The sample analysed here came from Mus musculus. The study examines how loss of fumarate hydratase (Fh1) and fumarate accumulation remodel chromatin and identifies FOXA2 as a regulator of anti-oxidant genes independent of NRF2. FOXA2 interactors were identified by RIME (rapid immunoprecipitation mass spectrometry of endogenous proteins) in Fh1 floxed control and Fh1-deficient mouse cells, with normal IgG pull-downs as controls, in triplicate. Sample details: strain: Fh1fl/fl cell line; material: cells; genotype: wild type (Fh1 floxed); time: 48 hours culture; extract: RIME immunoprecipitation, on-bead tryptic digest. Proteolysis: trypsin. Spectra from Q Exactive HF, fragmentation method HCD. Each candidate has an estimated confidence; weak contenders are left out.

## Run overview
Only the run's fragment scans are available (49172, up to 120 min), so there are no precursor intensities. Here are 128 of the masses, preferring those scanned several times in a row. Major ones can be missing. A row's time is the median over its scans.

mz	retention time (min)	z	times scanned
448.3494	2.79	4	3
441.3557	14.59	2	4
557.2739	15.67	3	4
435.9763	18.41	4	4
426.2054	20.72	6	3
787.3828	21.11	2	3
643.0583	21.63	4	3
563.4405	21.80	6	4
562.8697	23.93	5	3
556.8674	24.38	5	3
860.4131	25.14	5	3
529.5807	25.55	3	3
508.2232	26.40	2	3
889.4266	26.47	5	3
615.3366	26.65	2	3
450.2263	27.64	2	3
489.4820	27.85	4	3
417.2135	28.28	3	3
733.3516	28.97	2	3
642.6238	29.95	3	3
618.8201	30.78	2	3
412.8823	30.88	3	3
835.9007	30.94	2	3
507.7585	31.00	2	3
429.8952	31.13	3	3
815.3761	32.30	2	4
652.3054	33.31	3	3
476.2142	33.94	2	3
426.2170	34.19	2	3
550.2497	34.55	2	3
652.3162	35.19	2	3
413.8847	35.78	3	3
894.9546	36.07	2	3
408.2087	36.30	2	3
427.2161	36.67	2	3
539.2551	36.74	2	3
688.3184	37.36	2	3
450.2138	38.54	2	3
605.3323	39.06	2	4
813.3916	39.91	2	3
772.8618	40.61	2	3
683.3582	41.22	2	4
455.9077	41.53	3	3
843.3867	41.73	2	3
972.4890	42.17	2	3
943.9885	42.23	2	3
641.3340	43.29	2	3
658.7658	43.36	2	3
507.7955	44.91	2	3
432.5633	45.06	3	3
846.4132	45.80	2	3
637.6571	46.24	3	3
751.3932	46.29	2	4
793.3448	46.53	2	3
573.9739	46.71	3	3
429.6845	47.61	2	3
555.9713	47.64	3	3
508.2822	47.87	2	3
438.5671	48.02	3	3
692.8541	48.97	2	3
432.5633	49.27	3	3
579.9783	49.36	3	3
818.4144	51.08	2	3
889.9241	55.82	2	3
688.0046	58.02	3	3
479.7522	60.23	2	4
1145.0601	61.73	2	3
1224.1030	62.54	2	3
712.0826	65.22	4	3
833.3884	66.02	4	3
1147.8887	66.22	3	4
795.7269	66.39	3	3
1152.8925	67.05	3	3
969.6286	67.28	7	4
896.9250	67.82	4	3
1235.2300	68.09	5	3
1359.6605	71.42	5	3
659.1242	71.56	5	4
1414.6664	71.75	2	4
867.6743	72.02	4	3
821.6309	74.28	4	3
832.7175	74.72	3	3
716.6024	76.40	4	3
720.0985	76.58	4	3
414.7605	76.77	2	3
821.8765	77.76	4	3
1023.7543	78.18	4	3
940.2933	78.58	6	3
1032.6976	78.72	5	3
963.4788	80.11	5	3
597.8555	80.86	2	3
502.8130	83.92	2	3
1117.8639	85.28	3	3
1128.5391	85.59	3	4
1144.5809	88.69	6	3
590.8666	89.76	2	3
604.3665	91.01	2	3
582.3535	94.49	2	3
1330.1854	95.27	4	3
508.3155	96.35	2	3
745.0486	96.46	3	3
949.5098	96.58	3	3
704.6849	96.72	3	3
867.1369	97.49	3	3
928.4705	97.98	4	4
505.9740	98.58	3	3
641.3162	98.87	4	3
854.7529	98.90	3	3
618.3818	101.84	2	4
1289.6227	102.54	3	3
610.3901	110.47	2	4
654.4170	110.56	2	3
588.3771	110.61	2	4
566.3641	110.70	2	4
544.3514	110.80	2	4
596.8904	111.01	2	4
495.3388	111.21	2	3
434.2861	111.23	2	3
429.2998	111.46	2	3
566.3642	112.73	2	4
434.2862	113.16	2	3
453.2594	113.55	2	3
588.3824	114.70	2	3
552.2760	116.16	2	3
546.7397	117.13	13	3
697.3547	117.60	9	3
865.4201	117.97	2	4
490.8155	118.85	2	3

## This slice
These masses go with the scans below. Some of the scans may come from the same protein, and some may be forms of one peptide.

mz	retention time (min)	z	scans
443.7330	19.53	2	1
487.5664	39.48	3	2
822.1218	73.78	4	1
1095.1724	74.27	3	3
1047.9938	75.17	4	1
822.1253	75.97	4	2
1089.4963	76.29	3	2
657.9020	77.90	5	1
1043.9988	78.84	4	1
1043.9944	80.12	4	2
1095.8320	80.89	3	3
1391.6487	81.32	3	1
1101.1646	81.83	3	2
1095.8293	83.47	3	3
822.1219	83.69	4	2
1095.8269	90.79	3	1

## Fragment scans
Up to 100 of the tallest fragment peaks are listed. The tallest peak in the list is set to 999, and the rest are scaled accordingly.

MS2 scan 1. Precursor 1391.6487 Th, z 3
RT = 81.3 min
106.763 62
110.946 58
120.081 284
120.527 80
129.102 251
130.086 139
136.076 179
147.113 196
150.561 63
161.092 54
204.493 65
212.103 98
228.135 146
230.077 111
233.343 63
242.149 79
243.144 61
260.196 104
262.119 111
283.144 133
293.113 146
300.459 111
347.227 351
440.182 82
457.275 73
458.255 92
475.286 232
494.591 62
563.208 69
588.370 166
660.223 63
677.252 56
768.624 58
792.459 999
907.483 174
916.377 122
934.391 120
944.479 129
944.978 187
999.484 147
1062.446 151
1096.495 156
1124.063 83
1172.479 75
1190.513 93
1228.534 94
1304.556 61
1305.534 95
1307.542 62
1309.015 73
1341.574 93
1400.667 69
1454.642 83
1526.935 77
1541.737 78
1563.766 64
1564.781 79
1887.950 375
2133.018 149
Leading candidate: ADN[+0.9840]NFNKEQQNAFYEILNMPNLNEEQRN[+0.9840]GFIQSLK
Probability: 45%
Lower-ranked matches: ADNN[+0.9840]FNKEQQNAFYEILNMPNLNEEQRN[+0.9840]GFIQSLK (35%)
Interpreted peaks under the best match:
  120.081 F immonium
  129.102 y1-H2O
  130.086 y1-NH3
  136.076 Y immonium
  147.113 y1
  212.103 internal PN
  228.135 internal LN
  230.077 internal N[+0.9840]N
  242.149 internal IQ
  243.144 internal NK
  260.196 y2
  262.119 internal NF
  293.113 internal YE
  347.227 y3
  440.182 internal FYE
  457.275 y4-H2O
  458.255 y4-NH3
  475.286 y4
  563.208 b5
  588.370 y5
  660.223 b6-NH3
  677.252 b6
  792.459 y7
  907.483 y8
  916.377 b8-H2O
  934.391 b8
  944.479 y16++
  944.978 y16++ 13C
  1062.446 b9
  1190.513 b10
  1304.556 b11
  1563.766 y13
  1564.781 y13 13C
  1887.950 y16
  2133.018 y18

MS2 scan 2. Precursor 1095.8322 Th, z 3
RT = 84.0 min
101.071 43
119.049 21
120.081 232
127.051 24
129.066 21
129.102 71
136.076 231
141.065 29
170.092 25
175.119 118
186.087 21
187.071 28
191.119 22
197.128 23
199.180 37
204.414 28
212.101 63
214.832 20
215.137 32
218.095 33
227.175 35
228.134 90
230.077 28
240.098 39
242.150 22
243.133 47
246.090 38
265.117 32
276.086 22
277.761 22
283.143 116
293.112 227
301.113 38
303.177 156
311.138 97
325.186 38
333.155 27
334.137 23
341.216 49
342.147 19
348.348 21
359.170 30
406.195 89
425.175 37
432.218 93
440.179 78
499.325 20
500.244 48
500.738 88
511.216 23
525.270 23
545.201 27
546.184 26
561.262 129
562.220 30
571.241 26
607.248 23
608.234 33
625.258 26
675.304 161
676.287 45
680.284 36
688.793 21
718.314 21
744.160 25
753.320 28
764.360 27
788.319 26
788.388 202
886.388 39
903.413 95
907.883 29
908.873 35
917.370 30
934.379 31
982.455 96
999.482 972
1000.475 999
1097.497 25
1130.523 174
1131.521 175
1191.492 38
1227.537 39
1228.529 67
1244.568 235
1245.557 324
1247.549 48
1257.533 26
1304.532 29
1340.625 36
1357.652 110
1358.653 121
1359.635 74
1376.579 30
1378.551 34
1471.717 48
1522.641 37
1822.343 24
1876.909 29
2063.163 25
Leading candidate: ADNNFN[+0.9840]KEQQNAFYEILNMPN[+0.9840]LNEEQR
Probability: 15%
Lower-ranked matches: ADNN[+0.9840]FNKEQQNAFYEILNMPN[+0.9840]LNEEQR (15%)
Interpreted peaks under the best match:
  101.071 Q immonium
  120.081 F immonium
  136.076 Y immonium
  175.119 y1
  186.087 internal NA
  187.071 b2
  199.180 internal IL-CO
  215.137 internal EI-CO
  218.095 internal NM-CO
  227.175 internal IL
  228.134 internal LN
  230.077 internal DN
  243.133 internal EI
  246.090 internal NM
  265.117 internal YE-CO
  283.143 internal FY-CO
  293.112 internal YE
  301.113 b3
  303.177 y2
  311.138 internal FY
  333.155 internal NAF
  341.216 internal ILN
  406.195 internal YEI
  432.218 y3
  440.179 internal FYE
  500.738 y8++
  511.216 internal AFYE
  545.201 b5-NH3
  561.262 y4
  562.220 b5
  675.304 y5
  753.320 b13-NH3++
  788.319 b7-NH3
  788.388 y6
  886.388 y7-NH3
  903.413 y7
  907.883 b15++
  917.370 b8-NH3
  934.379 b8
  982.455 y8-H2O
  1000.475 y8
  1227.537 y10-H2O
  1228.529 y10-NH3
  1245.557 y10
  1340.625 y11-H2O
  1471.717 y12
  1522.641 b13

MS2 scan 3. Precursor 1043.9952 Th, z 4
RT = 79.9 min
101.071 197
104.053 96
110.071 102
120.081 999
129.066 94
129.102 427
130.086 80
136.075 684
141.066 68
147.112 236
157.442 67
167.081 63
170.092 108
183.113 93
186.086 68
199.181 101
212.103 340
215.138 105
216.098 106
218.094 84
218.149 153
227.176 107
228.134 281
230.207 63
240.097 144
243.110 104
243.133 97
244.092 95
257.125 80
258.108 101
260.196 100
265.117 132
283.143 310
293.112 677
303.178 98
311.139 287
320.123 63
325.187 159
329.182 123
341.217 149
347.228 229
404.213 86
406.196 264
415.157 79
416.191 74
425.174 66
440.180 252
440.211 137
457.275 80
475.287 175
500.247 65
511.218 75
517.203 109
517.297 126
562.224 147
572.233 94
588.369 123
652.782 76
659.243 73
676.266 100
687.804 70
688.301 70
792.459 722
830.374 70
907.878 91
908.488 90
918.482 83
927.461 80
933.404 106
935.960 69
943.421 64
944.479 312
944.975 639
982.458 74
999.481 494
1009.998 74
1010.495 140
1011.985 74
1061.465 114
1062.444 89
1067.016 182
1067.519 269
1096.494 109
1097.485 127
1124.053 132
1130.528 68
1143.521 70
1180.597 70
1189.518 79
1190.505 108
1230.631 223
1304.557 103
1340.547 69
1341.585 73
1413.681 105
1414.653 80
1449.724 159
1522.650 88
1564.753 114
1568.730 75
Leading candidate: ADNNFNKEQQNAFYEILNMPNLN[+0.9840]EEQRN[+0.9840]GFIQSLK
Probability: 75%
Lower-ranked matches: ADNNFNKEQQNAFYEILNMPN[+0.9840]LNEEQRN[+0.9840]GFIQSLK (5%)
Interpreted peaks under the best match:
  101.071 Q immonium
  104.053 M immonium
  120.081 F immonium
  129.102 y1-H2O
  130.086 y1-NH3
  136.075 Y immonium
  147.112 y1
  260.196 y2
  320.123 internal N[+0.9840]GF
  325.187 internal PNL
  329.182 internal IQS
  341.217 internal ILN
  347.228 y3
  406.196 internal YEI
  415.157 b4
  440.180 internal FYE
  440.211 internal PNLN[+0.9840]
  457.275 y4-H2O
  475.287 y4
  500.247 internal NKEQ
  511.218 internal AFYE
  562.224 b5
  588.369 y5
  659.243 b6-NH3
  676.266 b6
  687.804 b12++
  688.301 b12++ 13C
  792.459 y7
  933.404 b8
  935.960 y16-H2O++
  944.975 y16++
  1010.495 y17++
  1061.465 b9
  1067.519 y18++
  1124.053 y19++
  1180.597 y20++
  1189.518 b10
  1449.724 y12
  1564.753 y13

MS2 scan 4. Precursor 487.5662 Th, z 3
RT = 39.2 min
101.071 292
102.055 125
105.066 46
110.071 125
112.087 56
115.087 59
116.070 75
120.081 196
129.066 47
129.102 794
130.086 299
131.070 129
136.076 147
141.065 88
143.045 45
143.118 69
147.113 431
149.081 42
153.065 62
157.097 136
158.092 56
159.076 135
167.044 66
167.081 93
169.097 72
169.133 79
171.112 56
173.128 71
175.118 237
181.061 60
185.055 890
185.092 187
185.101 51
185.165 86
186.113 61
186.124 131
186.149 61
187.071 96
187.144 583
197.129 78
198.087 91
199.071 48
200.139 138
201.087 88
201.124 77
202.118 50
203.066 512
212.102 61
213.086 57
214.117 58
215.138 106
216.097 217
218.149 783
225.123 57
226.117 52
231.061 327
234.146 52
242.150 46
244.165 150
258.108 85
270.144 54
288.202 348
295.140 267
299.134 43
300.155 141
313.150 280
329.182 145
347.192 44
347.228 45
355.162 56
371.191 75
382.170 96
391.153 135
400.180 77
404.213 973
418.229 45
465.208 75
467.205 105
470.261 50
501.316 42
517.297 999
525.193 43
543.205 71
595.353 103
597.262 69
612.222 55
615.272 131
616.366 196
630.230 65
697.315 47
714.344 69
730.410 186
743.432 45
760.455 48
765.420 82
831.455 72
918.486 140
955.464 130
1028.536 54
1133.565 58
Leading candidate: DDPSQSTNVLGEAK
Probability: 99%
Lower-ranked matches: n/a
Interpreted peaks:
  101.071 Q immonium
  102.055 E immonium
  129.102 y1-H2O
  130.086 y1-NH3
  147.113 y1
  200.139 y2-H2O
  201.124 y2-NH3
  203.066 a2
  218.149 y2
  231.061 b2
  258.108 internal GEA
  295.140 internal PSQ-H2O
  300.155 internal LGE
  313.150 internal PSQ
  329.182 y3-H2O
  347.192 y3
  371.191 internal LGEA
  400.180 internal PSQS
  404.213 y4
  517.297 y5
  525.193 b5-H2O
  543.205 b5
  612.222 b6-H2O
  615.272 internal PSQSTN
  616.366 y6
  630.230 b6
  730.410 y7
  831.455 y8
  918.486 y9
  1028.536 y10-H2O

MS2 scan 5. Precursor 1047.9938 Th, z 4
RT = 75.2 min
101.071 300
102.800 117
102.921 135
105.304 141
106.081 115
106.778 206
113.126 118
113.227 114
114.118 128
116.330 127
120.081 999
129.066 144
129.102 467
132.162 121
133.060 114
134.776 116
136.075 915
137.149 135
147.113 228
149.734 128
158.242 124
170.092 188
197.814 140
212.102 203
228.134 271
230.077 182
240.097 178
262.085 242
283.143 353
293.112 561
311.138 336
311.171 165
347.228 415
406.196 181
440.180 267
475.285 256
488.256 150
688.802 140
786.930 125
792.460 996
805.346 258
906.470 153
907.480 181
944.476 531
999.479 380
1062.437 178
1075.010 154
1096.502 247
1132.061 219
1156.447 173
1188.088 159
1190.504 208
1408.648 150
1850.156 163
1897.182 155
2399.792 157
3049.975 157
Leading candidate: ADN[+0.9840]NFNKEQQNAFYEILNM[+15.9949]PNLNEEQRN[+0.9840]GFIQSLK
Probability: 30%
Lower-ranked matches: ADNN[+0.9840]FNKEQQNAFYEILNM[+15.9949]PNLNEEQRN[+0.9840]GFIQSLK (25%); ADNNFN[+0.9840]KEQQNAFYEILNM[+15.9949]PNLNEEQRN[+0.9840]GFIQSLK (25%)
Interpreted peaks under the best match:
  101.071 Q immonium
  120.081 F immonium
  129.102 y1-H2O
  136.075 Y immonium
  147.113 y1
  347.228 y3
  406.196 internal YEI
  440.180 internal FYE
  475.285 y4
  792.460 y7
  805.346 b7
  907.480 y8
  944.476 y16++
  1062.437 b9
  1075.010 y18++
  1188.088 y20++
  1190.504 b10

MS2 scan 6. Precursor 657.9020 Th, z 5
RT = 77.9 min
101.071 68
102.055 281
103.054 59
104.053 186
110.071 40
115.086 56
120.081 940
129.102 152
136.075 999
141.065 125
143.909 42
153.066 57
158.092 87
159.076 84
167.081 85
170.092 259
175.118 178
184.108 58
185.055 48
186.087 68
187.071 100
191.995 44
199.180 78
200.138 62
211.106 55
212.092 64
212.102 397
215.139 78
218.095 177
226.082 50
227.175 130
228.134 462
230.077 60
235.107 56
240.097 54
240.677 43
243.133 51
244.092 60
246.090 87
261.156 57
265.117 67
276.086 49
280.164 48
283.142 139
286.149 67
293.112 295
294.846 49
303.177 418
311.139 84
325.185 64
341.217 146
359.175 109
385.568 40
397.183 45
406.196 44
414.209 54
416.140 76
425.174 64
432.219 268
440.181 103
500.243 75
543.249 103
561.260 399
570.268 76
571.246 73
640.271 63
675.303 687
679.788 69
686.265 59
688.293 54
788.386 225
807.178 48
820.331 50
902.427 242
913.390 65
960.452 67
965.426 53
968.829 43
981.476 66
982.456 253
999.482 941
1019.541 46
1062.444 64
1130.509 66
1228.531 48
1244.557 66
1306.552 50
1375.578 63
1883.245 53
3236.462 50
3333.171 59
Leading candidate: ADN[+0.9840]NFNKEQQNAFYEILNMPNLNEEQR as its M+1 isotope
Probability: 80%
Lower-ranked matches: n/a
Interpreted peaks:
  101.071 Q immonium
  102.055 E immonium
  104.053 M immonium
  120.081 F immonium
  136.075 Y immonium
  158.092 y1-NH3
  159.076 a2
  175.118 y1
  184.108 internal PN-CO
  186.087 internal NA
  187.071 b2
  199.180 internal IL-CO
  200.138 internal LN-CO
  212.102 internal PN
  215.139 internal EI-CO
  218.095 internal NM-CO
  226.082 internal NE-H2O
  227.175 internal IL
  228.134 internal LN
  230.077 internal N[+0.9840]N
  243.133 internal EI
  244.092 internal NE
  246.090 internal NM
  265.117 internal YE-CO
  283.142 internal FY-CO
  286.149 y2-NH3
  293.112 internal YE
  303.177 y2
  311.139 internal FY
  325.185 internal PNL
  341.217 internal ILN
  359.175 internal LNM
  406.196 internal YEI
  414.209 y3-H2O
  416.140 b4
  432.219 y3
  440.181 internal FYE
  500.243 y8++
  543.249 y4-H2O
  561.260 y4
  675.303 y5
  679.788 b12-NH3++
  688.293 b12++
  788.386 y6
  902.427 y7
  981.476 y8-H2O
  982.456 y8-NH3
  999.482 y8
  1062.444 b9
  1244.557 y10
  1375.578 b12

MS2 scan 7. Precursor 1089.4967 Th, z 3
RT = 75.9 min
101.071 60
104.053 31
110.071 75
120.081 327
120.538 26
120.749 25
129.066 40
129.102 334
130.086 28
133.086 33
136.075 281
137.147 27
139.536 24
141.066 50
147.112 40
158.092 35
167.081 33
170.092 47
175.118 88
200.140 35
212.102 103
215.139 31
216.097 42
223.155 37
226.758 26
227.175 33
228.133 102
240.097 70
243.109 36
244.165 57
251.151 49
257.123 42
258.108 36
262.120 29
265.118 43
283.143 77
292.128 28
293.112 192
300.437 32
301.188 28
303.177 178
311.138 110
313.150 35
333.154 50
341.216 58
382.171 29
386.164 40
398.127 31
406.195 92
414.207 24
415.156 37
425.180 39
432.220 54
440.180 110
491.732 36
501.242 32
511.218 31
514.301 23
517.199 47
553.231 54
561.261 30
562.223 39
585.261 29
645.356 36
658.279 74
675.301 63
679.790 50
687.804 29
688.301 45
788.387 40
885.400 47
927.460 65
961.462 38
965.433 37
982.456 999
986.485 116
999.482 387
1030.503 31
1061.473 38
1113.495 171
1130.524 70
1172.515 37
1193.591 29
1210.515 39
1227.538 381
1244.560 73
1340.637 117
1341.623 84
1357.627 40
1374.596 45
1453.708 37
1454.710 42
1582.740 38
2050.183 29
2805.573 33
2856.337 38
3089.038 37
Leading candidate: no reliable match

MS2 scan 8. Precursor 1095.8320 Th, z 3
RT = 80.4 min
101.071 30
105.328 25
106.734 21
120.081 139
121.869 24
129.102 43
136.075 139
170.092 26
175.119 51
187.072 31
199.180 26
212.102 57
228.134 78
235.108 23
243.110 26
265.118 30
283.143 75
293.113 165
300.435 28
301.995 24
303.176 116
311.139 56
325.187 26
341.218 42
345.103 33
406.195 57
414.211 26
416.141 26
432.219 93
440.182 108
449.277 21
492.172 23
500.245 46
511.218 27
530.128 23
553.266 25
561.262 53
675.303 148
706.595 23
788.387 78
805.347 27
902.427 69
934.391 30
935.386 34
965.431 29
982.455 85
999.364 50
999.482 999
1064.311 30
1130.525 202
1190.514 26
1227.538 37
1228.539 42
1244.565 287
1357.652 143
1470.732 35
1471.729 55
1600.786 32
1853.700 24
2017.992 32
Leading candidate: ADN[+0.9840]NFNKEQQNAFYEILNMPNLNEEQR as its M+1 isotope
Probability: 50%
Lower-ranked matches: ADNN[+0.9840]FNKEQQN[+0.9840]AFYEILNMPNLNEEQR (20%); ADN[+0.9840]NFNKEQQN[+0.9840]AFYEILNMPNLNEEQR (15%)
Interpreted peaks under the best match:
  101.071 Q immonium
  120.081 F immonium
  136.075 Y immonium
  175.119 y1
  187.072 b2
  212.102 internal PN
  228.134 internal LN
  243.110 internal QN
  265.118 internal YE-CO
  283.143 internal FY-CO
  293.113 internal YE
  303.176 y2
  311.139 internal FY
  325.187 internal PNL
  341.218 internal ILN
  345.103 internal DN[+0.9840]N
  406.195 internal YEI
  414.211 y3-H2O
  416.141 b4
  432.219 y3
  440.182 internal FYE
  492.172 internal DN[+0.9840]NF
  500.245 y8++
  511.218 internal AFYE
  553.266 internal FYEI
  561.262 y4
  675.303 y5
  788.387 y6
  805.347 b7
  902.427 y7
  934.391 b8
  935.386 b8 13C
  982.455 y8-NH3
  999.482 y8
  1130.525 y9
  1190.514 b10
  1227.538 y10-NH3
  1228.539 y10-NH3 13C
  1244.565 y10
  1357.652 y11
  1470.732 y12
  1471.729 y12 13C

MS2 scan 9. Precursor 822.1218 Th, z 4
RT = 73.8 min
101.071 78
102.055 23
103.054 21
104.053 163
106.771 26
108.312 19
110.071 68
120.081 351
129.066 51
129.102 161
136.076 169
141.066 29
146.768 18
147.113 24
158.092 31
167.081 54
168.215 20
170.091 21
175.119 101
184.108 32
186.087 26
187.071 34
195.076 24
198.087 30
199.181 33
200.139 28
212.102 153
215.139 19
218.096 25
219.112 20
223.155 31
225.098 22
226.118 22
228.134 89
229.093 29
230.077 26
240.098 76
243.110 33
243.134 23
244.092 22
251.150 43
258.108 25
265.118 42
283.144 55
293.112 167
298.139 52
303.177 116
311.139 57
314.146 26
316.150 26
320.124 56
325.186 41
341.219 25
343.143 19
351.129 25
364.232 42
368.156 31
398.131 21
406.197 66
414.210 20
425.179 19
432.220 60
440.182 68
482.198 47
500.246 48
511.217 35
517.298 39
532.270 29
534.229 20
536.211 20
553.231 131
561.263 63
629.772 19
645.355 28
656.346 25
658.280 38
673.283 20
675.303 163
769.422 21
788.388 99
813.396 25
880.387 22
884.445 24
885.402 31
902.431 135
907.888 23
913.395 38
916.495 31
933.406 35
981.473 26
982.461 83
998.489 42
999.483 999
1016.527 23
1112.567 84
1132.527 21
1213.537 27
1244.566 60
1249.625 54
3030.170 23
Leading candidate: ADNNFNKEQQ[+0.9840]N[+0.9840]AFYEILNMPNLNEEQR
Probability: 25%
Lower-ranked matches: ADNNFNKEQ[+0.9840]QNAFYEILNMPNLNEEQR as its M+1 isotope (20%); ADNNFNKEQ[+0.9840]QN[+0.9840]AFYEILNMPNLNEEQR (20%); ADNNFNKEQ[+0.9840]Q[+0.9840]NAFYEILNMPNLNEEQR (5%)
Interpreted peaks under the best match:
  101.071 Q immonium
  102.055 E immonium
  104.053 M immonium
  120.081 F immonium
  136.076 Y immonium
  158.092 y1-NH3
  175.119 y1
  184.108 internal PN-CO
  187.071 b2
  200.139 internal LN-CO
  212.102 internal PN
  215.139 internal EI-CO
  219.112 internal AF
  228.134 internal LN
  229.093 internal NN
  230.077 internal DN
  240.098 internal EQ-H2O
  243.134 internal EI
  244.092 internal NE
  258.108 internal EQ
  265.118 internal YE-CO
  283.144 internal FY-CO
  293.112 internal YE
  303.177 y2
  311.139 internal FY
  325.186 internal PNL
  341.219 internal ILN
  343.143 internal NMP
  398.131 b4-NH3
  406.197 internal YEI
  414.210 y3-H2O
  432.220 y3
  440.182 internal FYE
  500.246 y8++
  511.217 internal AFYE
  561.263 y4
  658.280 y5-NH3
  675.303 y5
  788.388 y6
  885.402 y7-NH3
  902.431 y7
  933.406 b8
  981.473 y8-H2O
  982.461 y8-NH3
  999.483 y8
  1244.566 y10

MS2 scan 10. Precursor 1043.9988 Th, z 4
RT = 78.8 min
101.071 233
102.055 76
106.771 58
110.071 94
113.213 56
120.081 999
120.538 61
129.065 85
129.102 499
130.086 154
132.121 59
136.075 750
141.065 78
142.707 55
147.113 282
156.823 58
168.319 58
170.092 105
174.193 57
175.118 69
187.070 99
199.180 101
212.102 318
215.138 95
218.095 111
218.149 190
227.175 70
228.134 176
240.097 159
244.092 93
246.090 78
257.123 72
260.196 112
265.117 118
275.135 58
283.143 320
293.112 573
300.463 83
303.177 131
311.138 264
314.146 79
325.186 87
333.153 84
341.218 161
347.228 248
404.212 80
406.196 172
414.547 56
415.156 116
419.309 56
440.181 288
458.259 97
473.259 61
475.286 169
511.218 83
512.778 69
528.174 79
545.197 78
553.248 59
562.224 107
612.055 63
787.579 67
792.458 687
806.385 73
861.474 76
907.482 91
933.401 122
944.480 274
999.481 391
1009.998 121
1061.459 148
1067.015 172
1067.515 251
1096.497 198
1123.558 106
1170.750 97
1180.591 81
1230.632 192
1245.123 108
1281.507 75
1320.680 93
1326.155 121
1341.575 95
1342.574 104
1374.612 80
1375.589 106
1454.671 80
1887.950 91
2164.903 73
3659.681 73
Leading candidate: ADNNFNKEQQNAFYEILNMPNLNEEQRN[+0.9840]GFIQSLK as its M+1 isotope
Probability: 65%
Lower-ranked matches: ADNNFNKEQQN[+0.9840]AFYEILNMPNLNEEQRN[+0.9840]GFIQSLK (15%)
Interpreted peaks under the best match:
  101.071 Q immonium
  102.055 E immonium
  120.081 F immonium
  129.102 y1-H2O
  130.086 y1-NH3
  136.075 Y immonium
  147.113 y1
  187.070 b2
  260.196 y2
  314.146 internal QNA
  325.186 internal PNL
  333.153 internal NAF
  341.218 internal ILN
  347.228 y3
  406.196 internal YEI
  415.156 b4
  440.181 internal FYE
  458.259 y4-NH3
  475.286 y4
  511.218 internal AFYE
  545.197 b5-NH3
  562.224 b5
  792.458 y7
  907.482 y8
  933.401 b8
  944.480 y16++
  1009.998 y17++
  1061.459 b9
  1067.015 y18++
  1067.515 y18++ 13C
  1123.558 y19++
  1320.680 y11
  1326.155 y22++
  1887.950 y16

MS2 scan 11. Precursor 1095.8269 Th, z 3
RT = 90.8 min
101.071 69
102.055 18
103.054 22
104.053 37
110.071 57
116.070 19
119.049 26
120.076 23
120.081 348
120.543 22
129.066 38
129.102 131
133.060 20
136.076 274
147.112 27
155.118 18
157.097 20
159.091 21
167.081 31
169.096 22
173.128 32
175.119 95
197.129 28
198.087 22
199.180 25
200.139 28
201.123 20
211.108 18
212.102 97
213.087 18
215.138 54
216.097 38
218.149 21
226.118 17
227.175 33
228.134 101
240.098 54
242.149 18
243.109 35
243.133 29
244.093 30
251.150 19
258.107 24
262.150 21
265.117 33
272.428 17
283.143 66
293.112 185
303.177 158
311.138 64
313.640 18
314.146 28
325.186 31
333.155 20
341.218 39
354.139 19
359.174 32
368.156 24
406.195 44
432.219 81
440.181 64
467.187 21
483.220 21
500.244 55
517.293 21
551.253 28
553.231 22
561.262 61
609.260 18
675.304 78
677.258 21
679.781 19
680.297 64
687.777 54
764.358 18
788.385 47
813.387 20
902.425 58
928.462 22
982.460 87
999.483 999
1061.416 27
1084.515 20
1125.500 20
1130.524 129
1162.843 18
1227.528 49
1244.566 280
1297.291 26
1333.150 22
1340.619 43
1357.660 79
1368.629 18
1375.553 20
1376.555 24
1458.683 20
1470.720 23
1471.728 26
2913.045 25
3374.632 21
Leading candidate: ADNNFN[+0.9840]KEQQN[+0.9840]AFYEILNMPNLNEEQR
Probability: 20%
Lower-ranked matches: ADNN[+0.9840]FNKEQQN[+0.9840]AFYEILNMPNLNEEQR (15%); ADN[+0.9840]NFNKEQQN[+0.9840]AFYEILNMPNLNEEQR (15%); ADNNFN[+0.9840]KEQQ[+0.9840]NAFYEILNMPNLNEEQR (5%)
Interpreted peaks under the best match:
  101.071 Q immonium
  102.055 E immonium
  104.053 M immonium
  120.081 F immonium
  136.076 Y immonium
  175.119 y1
  199.180 internal IL-CO
  200.139 internal LN-CO
  212.102 internal PN
  215.138 internal EI-CO
  216.097 internal QN[+0.9840]-CO
  227.175 internal IL
  228.134 internal LN
  240.098 internal EQ-H2O
  243.133 internal EI
  244.093 internal QN[+0.9840]
  258.107 internal EQ
  265.117 internal YE-CO
  283.143 internal FY-CO
  293.112 internal YE
  303.177 y2
  311.138 internal FY
  325.186 internal PNL
  341.218 internal ILN
  359.174 internal LNM
  406.195 internal YEI
  432.219 y3
  440.181 internal FYE
  500.244 y8++
  561.262 y4
  675.304 y5
  679.781 b12-H2O++
  788.385 y6
  902.425 y7
  982.460 y8-NH3
  999.483 y8
  1130.524 y9
  1227.528 y10-NH3
  1244.566 y10
  1340.619 y11-NH3
  1357.660 y11
  1470.720 y12
  1471.728 y12 13C

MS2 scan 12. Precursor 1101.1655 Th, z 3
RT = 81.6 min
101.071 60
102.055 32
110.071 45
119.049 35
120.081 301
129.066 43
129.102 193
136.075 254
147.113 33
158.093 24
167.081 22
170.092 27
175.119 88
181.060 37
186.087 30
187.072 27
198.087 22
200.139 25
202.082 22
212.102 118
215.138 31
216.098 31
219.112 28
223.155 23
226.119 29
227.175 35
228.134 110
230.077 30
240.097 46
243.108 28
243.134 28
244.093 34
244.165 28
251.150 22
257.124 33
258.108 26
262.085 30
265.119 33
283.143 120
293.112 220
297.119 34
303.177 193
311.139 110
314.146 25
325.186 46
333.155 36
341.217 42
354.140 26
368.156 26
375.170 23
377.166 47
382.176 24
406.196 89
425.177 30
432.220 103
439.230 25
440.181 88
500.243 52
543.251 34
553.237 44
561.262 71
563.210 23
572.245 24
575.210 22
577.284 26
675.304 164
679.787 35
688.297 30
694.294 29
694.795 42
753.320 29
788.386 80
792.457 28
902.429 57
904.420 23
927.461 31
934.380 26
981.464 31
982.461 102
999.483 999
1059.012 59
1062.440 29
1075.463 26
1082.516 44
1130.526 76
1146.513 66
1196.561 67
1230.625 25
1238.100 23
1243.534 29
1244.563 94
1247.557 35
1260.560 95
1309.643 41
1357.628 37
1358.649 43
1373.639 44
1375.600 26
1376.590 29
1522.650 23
Leading candidate: ADNN[+0.9840]FNKEQQNAFYEILNM[+15.9949]PNLNEEQR as its M+1 isotope
Probability: 90%
Lower-ranked matches: n/a
Interpreted peaks:
  101.071 Q immonium
  102.055 E immonium
  120.081 F immonium
  136.075 Y immonium
  158.093 y1-NH3
  175.119 y1
  186.087 internal NA
  187.072 b2
  200.139 internal LN-CO
  202.082 internal DN-CO
  212.102 internal PN
  215.138 internal EI-CO
  216.098 internal NE-CO
  219.112 internal AF
  227.175 internal IL
  228.134 internal LN
  230.077 internal DN
  240.097 internal EQ-H2O
  243.108 internal QN
  243.134 internal EI
  244.093 internal NE
  257.124 internal QQ
  258.108 internal EQ
  262.085 internal NM[+15.9949]
  265.119 internal YE-CO
  283.143 internal FY-CO
  293.112 internal YE
  303.177 y2
  311.139 internal FY
  314.146 internal QNA
  325.186 internal PNL
  333.155 internal NAF
  341.217 internal ILN
  375.170 internal LNM[+15.9949]
  382.176 internal AFY
  406.196 internal YEI
  432.220 y3
  439.230 internal PNLN
  440.181 internal FYE
  500.243 y8++
  543.251 y4-H2O
  561.262 y4
  563.210 b5
  675.304 y5
  679.787 b12-NH3++
  688.297 b12++
  753.320 b13-NH3++
  788.386 y6
  902.429 y7
  934.380 b8
  981.464 y8-H2O
  982.461 y8-NH3
  999.483 y8
  1062.440 b9
  1082.516 y9-CH4SO
  1146.513 y9
  1196.561 y10-CH4SO
  1243.534 y10-NH3
  1260.560 y10
  1309.643 y11-CH4SO
  1373.639 y11
  1522.650 b13

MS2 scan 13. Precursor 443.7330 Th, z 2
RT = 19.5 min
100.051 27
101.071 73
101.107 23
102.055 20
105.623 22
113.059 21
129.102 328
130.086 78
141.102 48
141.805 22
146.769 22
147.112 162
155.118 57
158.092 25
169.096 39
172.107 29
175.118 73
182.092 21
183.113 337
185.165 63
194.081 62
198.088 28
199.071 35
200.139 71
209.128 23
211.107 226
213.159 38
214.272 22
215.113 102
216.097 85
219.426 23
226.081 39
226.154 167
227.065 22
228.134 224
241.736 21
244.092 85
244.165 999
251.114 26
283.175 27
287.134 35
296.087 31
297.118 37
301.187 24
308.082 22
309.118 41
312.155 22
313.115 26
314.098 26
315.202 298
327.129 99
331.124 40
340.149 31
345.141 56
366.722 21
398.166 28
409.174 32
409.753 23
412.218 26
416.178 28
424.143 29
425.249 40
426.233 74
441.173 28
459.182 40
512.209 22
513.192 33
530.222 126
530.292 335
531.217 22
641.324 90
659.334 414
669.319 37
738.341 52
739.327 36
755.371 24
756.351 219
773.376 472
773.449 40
Leading candidate: LNESQAPK
Probability: 99%
Lower-ranked matches: n/a
Interpreted peaks:
  101.071 Q immonium
  101.107 K immonium
  102.055 E immonium
  129.102 y1-H2O
  130.086 y1-NH3
  141.102 internal AP-CO
  147.112 y1
  169.096 internal AP
  198.088 internal SQ-H2O
  200.139 a2
  211.107 b2-NH3
  216.097 internal SQ
  226.081 internal NE-H2O
  226.154 y2-H2O
  228.134 b2
  244.092 internal NE
  244.165 y2
  287.134 internal SQA
  313.115 internal NES-H2O
  315.202 y3
  327.129 internal ESQ-H2O
  331.124 internal NES
  340.149 b3-NH3
  345.141 internal ESQ
  416.178 internal ESQA
  425.249 y4-H2O
  426.233 y4-NH3
  459.182 internal NESQ
  530.292 y5
  641.324 y6-H2O
  659.334 y6
  755.371 y7-H2O
  756.351 y7-NH3
  773.376 y7

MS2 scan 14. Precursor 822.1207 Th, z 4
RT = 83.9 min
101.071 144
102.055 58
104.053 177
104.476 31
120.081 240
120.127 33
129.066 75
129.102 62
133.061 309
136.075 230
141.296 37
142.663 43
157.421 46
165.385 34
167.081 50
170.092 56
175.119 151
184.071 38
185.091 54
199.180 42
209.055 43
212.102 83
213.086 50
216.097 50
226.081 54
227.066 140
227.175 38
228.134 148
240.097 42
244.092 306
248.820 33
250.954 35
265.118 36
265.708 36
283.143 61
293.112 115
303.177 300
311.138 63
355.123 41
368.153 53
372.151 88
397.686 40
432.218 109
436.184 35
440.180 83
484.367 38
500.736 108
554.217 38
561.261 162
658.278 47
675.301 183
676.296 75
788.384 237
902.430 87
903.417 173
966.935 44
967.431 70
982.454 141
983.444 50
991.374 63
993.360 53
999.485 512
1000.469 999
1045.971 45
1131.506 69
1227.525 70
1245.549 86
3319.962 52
Leading candidate: ADNNFNKEQQN[+0.9840]AFYEILNMPN[+0.9840]LNEEQR
Probability: 20%
Lower-ranked matches: ADNN[+0.9840]FNKEQQNAFYEILNMPN[+0.9840]LNEEQR (15%); ADNNFN[+0.9840]KEQQNAFYEILNMPN[+0.9840]LNEEQR (15%); ADN[+0.9840]NFNKEQQNAFYEILNMPN[+0.9840]LNEEQR (15%)
Interpreted peaks under the best match:
  101.071 Q immonium
  102.055 E immonium
  104.053 M immonium
  120.081 F immonium
  136.075 Y immonium
  175.119 y1
  185.091 internal PN[+0.9840]-CO
  199.180 internal IL-CO
  213.086 internal PN[+0.9840]
  216.097 internal QN[+0.9840]-CO
  227.175 internal IL
  228.134 internal LN
  244.092 internal QN[+0.9840]
  265.118 internal YE-CO
  283.143 internal FY-CO
  293.112 internal YE
  303.177 y2
  311.138 internal FY
  372.151 internal QQN[+0.9840]
  432.218 y3
  440.180 internal FYE
  500.736 y8++
  561.261 y4
  658.278 y5-NH3
  675.301 y5
  788.384 y6
  903.417 y7
  982.454 y8-H2O
  983.444 y8-NH3
  1000.469 y8
  1131.506 y9
  1245.549 y10

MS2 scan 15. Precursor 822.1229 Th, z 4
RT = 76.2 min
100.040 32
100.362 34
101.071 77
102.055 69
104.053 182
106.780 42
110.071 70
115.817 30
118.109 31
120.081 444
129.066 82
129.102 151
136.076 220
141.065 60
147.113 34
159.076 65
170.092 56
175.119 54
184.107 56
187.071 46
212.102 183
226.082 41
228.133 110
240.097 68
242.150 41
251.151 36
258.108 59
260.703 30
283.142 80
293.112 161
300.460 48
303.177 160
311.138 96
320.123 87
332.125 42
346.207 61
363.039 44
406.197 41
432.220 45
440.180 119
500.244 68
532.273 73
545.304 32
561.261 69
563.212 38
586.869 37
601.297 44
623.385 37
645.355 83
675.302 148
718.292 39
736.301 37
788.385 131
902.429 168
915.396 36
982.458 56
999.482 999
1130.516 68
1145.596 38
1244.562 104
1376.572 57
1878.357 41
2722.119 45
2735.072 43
Leading candidate: ADNN[+0.9840]FNKEQQN[+0.9840]AFYEILNMPNLNEEQR
Probability: 15%
Lower-ranked matches: ADN[+0.9840]NFNKEQQN[+0.9840]AFYEILNMPNLNEEQR (15%); ADNN[+0.9840]FN[+0.9840]KEQQNAFYEILNMPNLNEEQR (10%); ADN[+0.9840]NFN[+0.9840]KEQQNAFYEILNMPNLNEEQR (10%)
Interpreted peaks under the best match:
  101.071 Q immonium
  102.055 E immonium
  104.053 M immonium
  120.081 F immonium
  136.076 Y immonium
  159.076 a2
  175.119 y1
  184.107 internal PN-CO
  187.071 b2
  212.102 internal PN
  228.133 internal LN
  240.097 internal EQ-H2O
  258.108 internal EQ
  283.142 internal FY-CO
  293.112 internal YE
  303.177 y2
  311.138 internal FY
  406.197 internal YEI
  432.220 y3
  440.180 internal FYE
  500.244 y8++
  561.261 y4
  563.212 b5
  675.302 y5
  788.385 y6
  902.429 y7
  982.458 y8-NH3
  999.482 y8
  1130.516 y9
  1244.562 y10
  1376.572 b12

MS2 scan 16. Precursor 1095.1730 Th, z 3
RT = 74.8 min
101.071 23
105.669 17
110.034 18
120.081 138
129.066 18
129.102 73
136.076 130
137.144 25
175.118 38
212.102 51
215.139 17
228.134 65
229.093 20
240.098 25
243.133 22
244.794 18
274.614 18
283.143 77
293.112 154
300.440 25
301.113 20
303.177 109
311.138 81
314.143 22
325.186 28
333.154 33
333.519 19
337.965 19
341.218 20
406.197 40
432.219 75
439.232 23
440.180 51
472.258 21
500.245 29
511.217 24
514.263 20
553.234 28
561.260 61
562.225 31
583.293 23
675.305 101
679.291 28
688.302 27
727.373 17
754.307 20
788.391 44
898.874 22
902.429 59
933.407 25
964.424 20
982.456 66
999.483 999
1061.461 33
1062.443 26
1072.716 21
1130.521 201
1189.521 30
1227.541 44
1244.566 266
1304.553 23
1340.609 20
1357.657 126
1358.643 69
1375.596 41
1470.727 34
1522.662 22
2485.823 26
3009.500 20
Leading candidate: ADNNFNKEQQNAFYEILNMPNLNEEQR
Probability: 99%
Lower-ranked matches: n/a
Interpreted peaks:
  101.071 Q immonium
  120.081 F immonium
  136.076 Y immonium
  175.118 y1
  212.102 internal PN
  215.139 internal EI-CO
  228.134 internal LN
  229.093 internal NN
  243.133 internal EI
  283.143 internal FY-CO
  293.112 internal YE
  301.113 b3
  303.177 y2
  311.138 internal FY
  314.143 internal QNA
  325.186 internal PNL
  333.154 internal NAF
  341.218 internal ILN
  406.197 internal YEI
  432.219 y3
  439.232 internal PNLN
  440.180 internal FYE
  472.258 internal ILNM
  500.245 y8++
  511.217 internal AFYE
  514.263 internal KEQQ
  561.260 y4
  562.225 b5
  675.305 y5
  679.291 b12-NH3++
  788.391 y6
  898.874 b15-NH3++
  902.429 y7
  933.407 b8
  982.456 y8-NH3
  999.483 y8
  1061.461 b9
  1130.521 y9
  1189.521 b10
  1227.541 y10-NH3
  1244.566 y10
  1357.657 y11
  1470.727 y12

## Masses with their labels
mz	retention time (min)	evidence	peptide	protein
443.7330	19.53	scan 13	LNESQAPK	spa of Staphylococcus aureus, a contaminant
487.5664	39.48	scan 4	DDPSQSTNVLGEAK	spa of Staphylococcus aureus, a contaminant
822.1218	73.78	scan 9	ADNNFNKEQQ[+0.9840]N[+0.9840]AFYEILNMPNLNEEQR (only a guess)	spa of Staphylococcus aureus, a contaminant, if the peptide is right
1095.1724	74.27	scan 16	ADNNFNKEQQNAFYEILNMPNLNEEQR	spa of Staphylococcus aureus, a contaminant
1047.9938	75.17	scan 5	ADN[+0.9840]NFNKEQQNAFYEILNM[+15.9949]PNLNEEQRN[+0.9840]GFIQSLK (only a guess)	spa of Staphylococcus aureus, a contaminant, if the peptide is right
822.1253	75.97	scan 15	ADNN[+0.9840]FNKEQQN[+0.9840]AFYEILNMPNLNEEQR (only a guess)	spa of Staphylococcus aureus, a contaminant, if the peptide is right
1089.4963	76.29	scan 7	not assigned	-
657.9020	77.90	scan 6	ADN[+0.9840]NFNKEQQNAFYEILNMPNLNEEQR as its M+1 isotope (uncertain)	spa of Staphylococcus aureus, a contaminant, if the peptide is right
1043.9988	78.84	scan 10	ADNNFNKEQQNAFYEILNMPNLNEEQRN[+0.9840]GFIQSLK as its M+1 isotope (modification uncertain)	spa of Staphylococcus aureus, a contaminant
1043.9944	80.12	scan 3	ADNNFNKEQQNAFYEILNMPNLN[+0.9840]EEQRN[+0.9840]GFIQSLK (uncertain)	spa of Staphylococcus aureus, a contaminant, if the peptide is right
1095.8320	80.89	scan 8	ADN[+0.9840]NFNKEQQNAFYEILNMPNLNEEQR as its M+1 isotope (modification uncertain)	spa of Staphylococcus aureus, a contaminant
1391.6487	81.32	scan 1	ADN[+0.9840]NFNKEQQNAFYEILNMPNLNEEQRN[+0.9840]GFIQSLK (only a guess)	spa of Staphylococcus aureus, a contaminant, if the peptide is right
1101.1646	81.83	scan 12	ADNN[+0.9840]FNKEQQNAFYEILNM[+15.9949]PNLNEEQR as its M+1 isotope	spa of Staphylococcus aureus, a contaminant
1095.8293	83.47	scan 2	ADNNFN[+0.9840]KEQQNAFYEILNMPN[+0.9840]LNEEQR (only a guess)	spa of Staphylococcus aureus, a contaminant, if the peptide is right
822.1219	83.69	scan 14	ADNNFNKEQQN[+0.9840]AFYEILNMPN[+0.9840]LNEEQR (only a guess)	spa of Staphylococcus aureus, a contaminant, if the peptide is right
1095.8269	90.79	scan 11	ADNNFN[+0.9840]KEQQN[+0.9840]AFYEILNMPNLNEEQR (only a guess)	spa of Staphylococcus aureus, a contaminant, if the peptide is right

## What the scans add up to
- Scans 4, 8, 10, 12, 13 and 16: 4 peptides of Immunoglobulin G-binding protein A (spa, P38507, Staphylococcus aureus), a common contaminant. These scans cover residues 131-144 and 146-188 of its 508 residues. Scans 1, 2, 3, 5, 6, 9, 11, 14 and 15 may belong here too.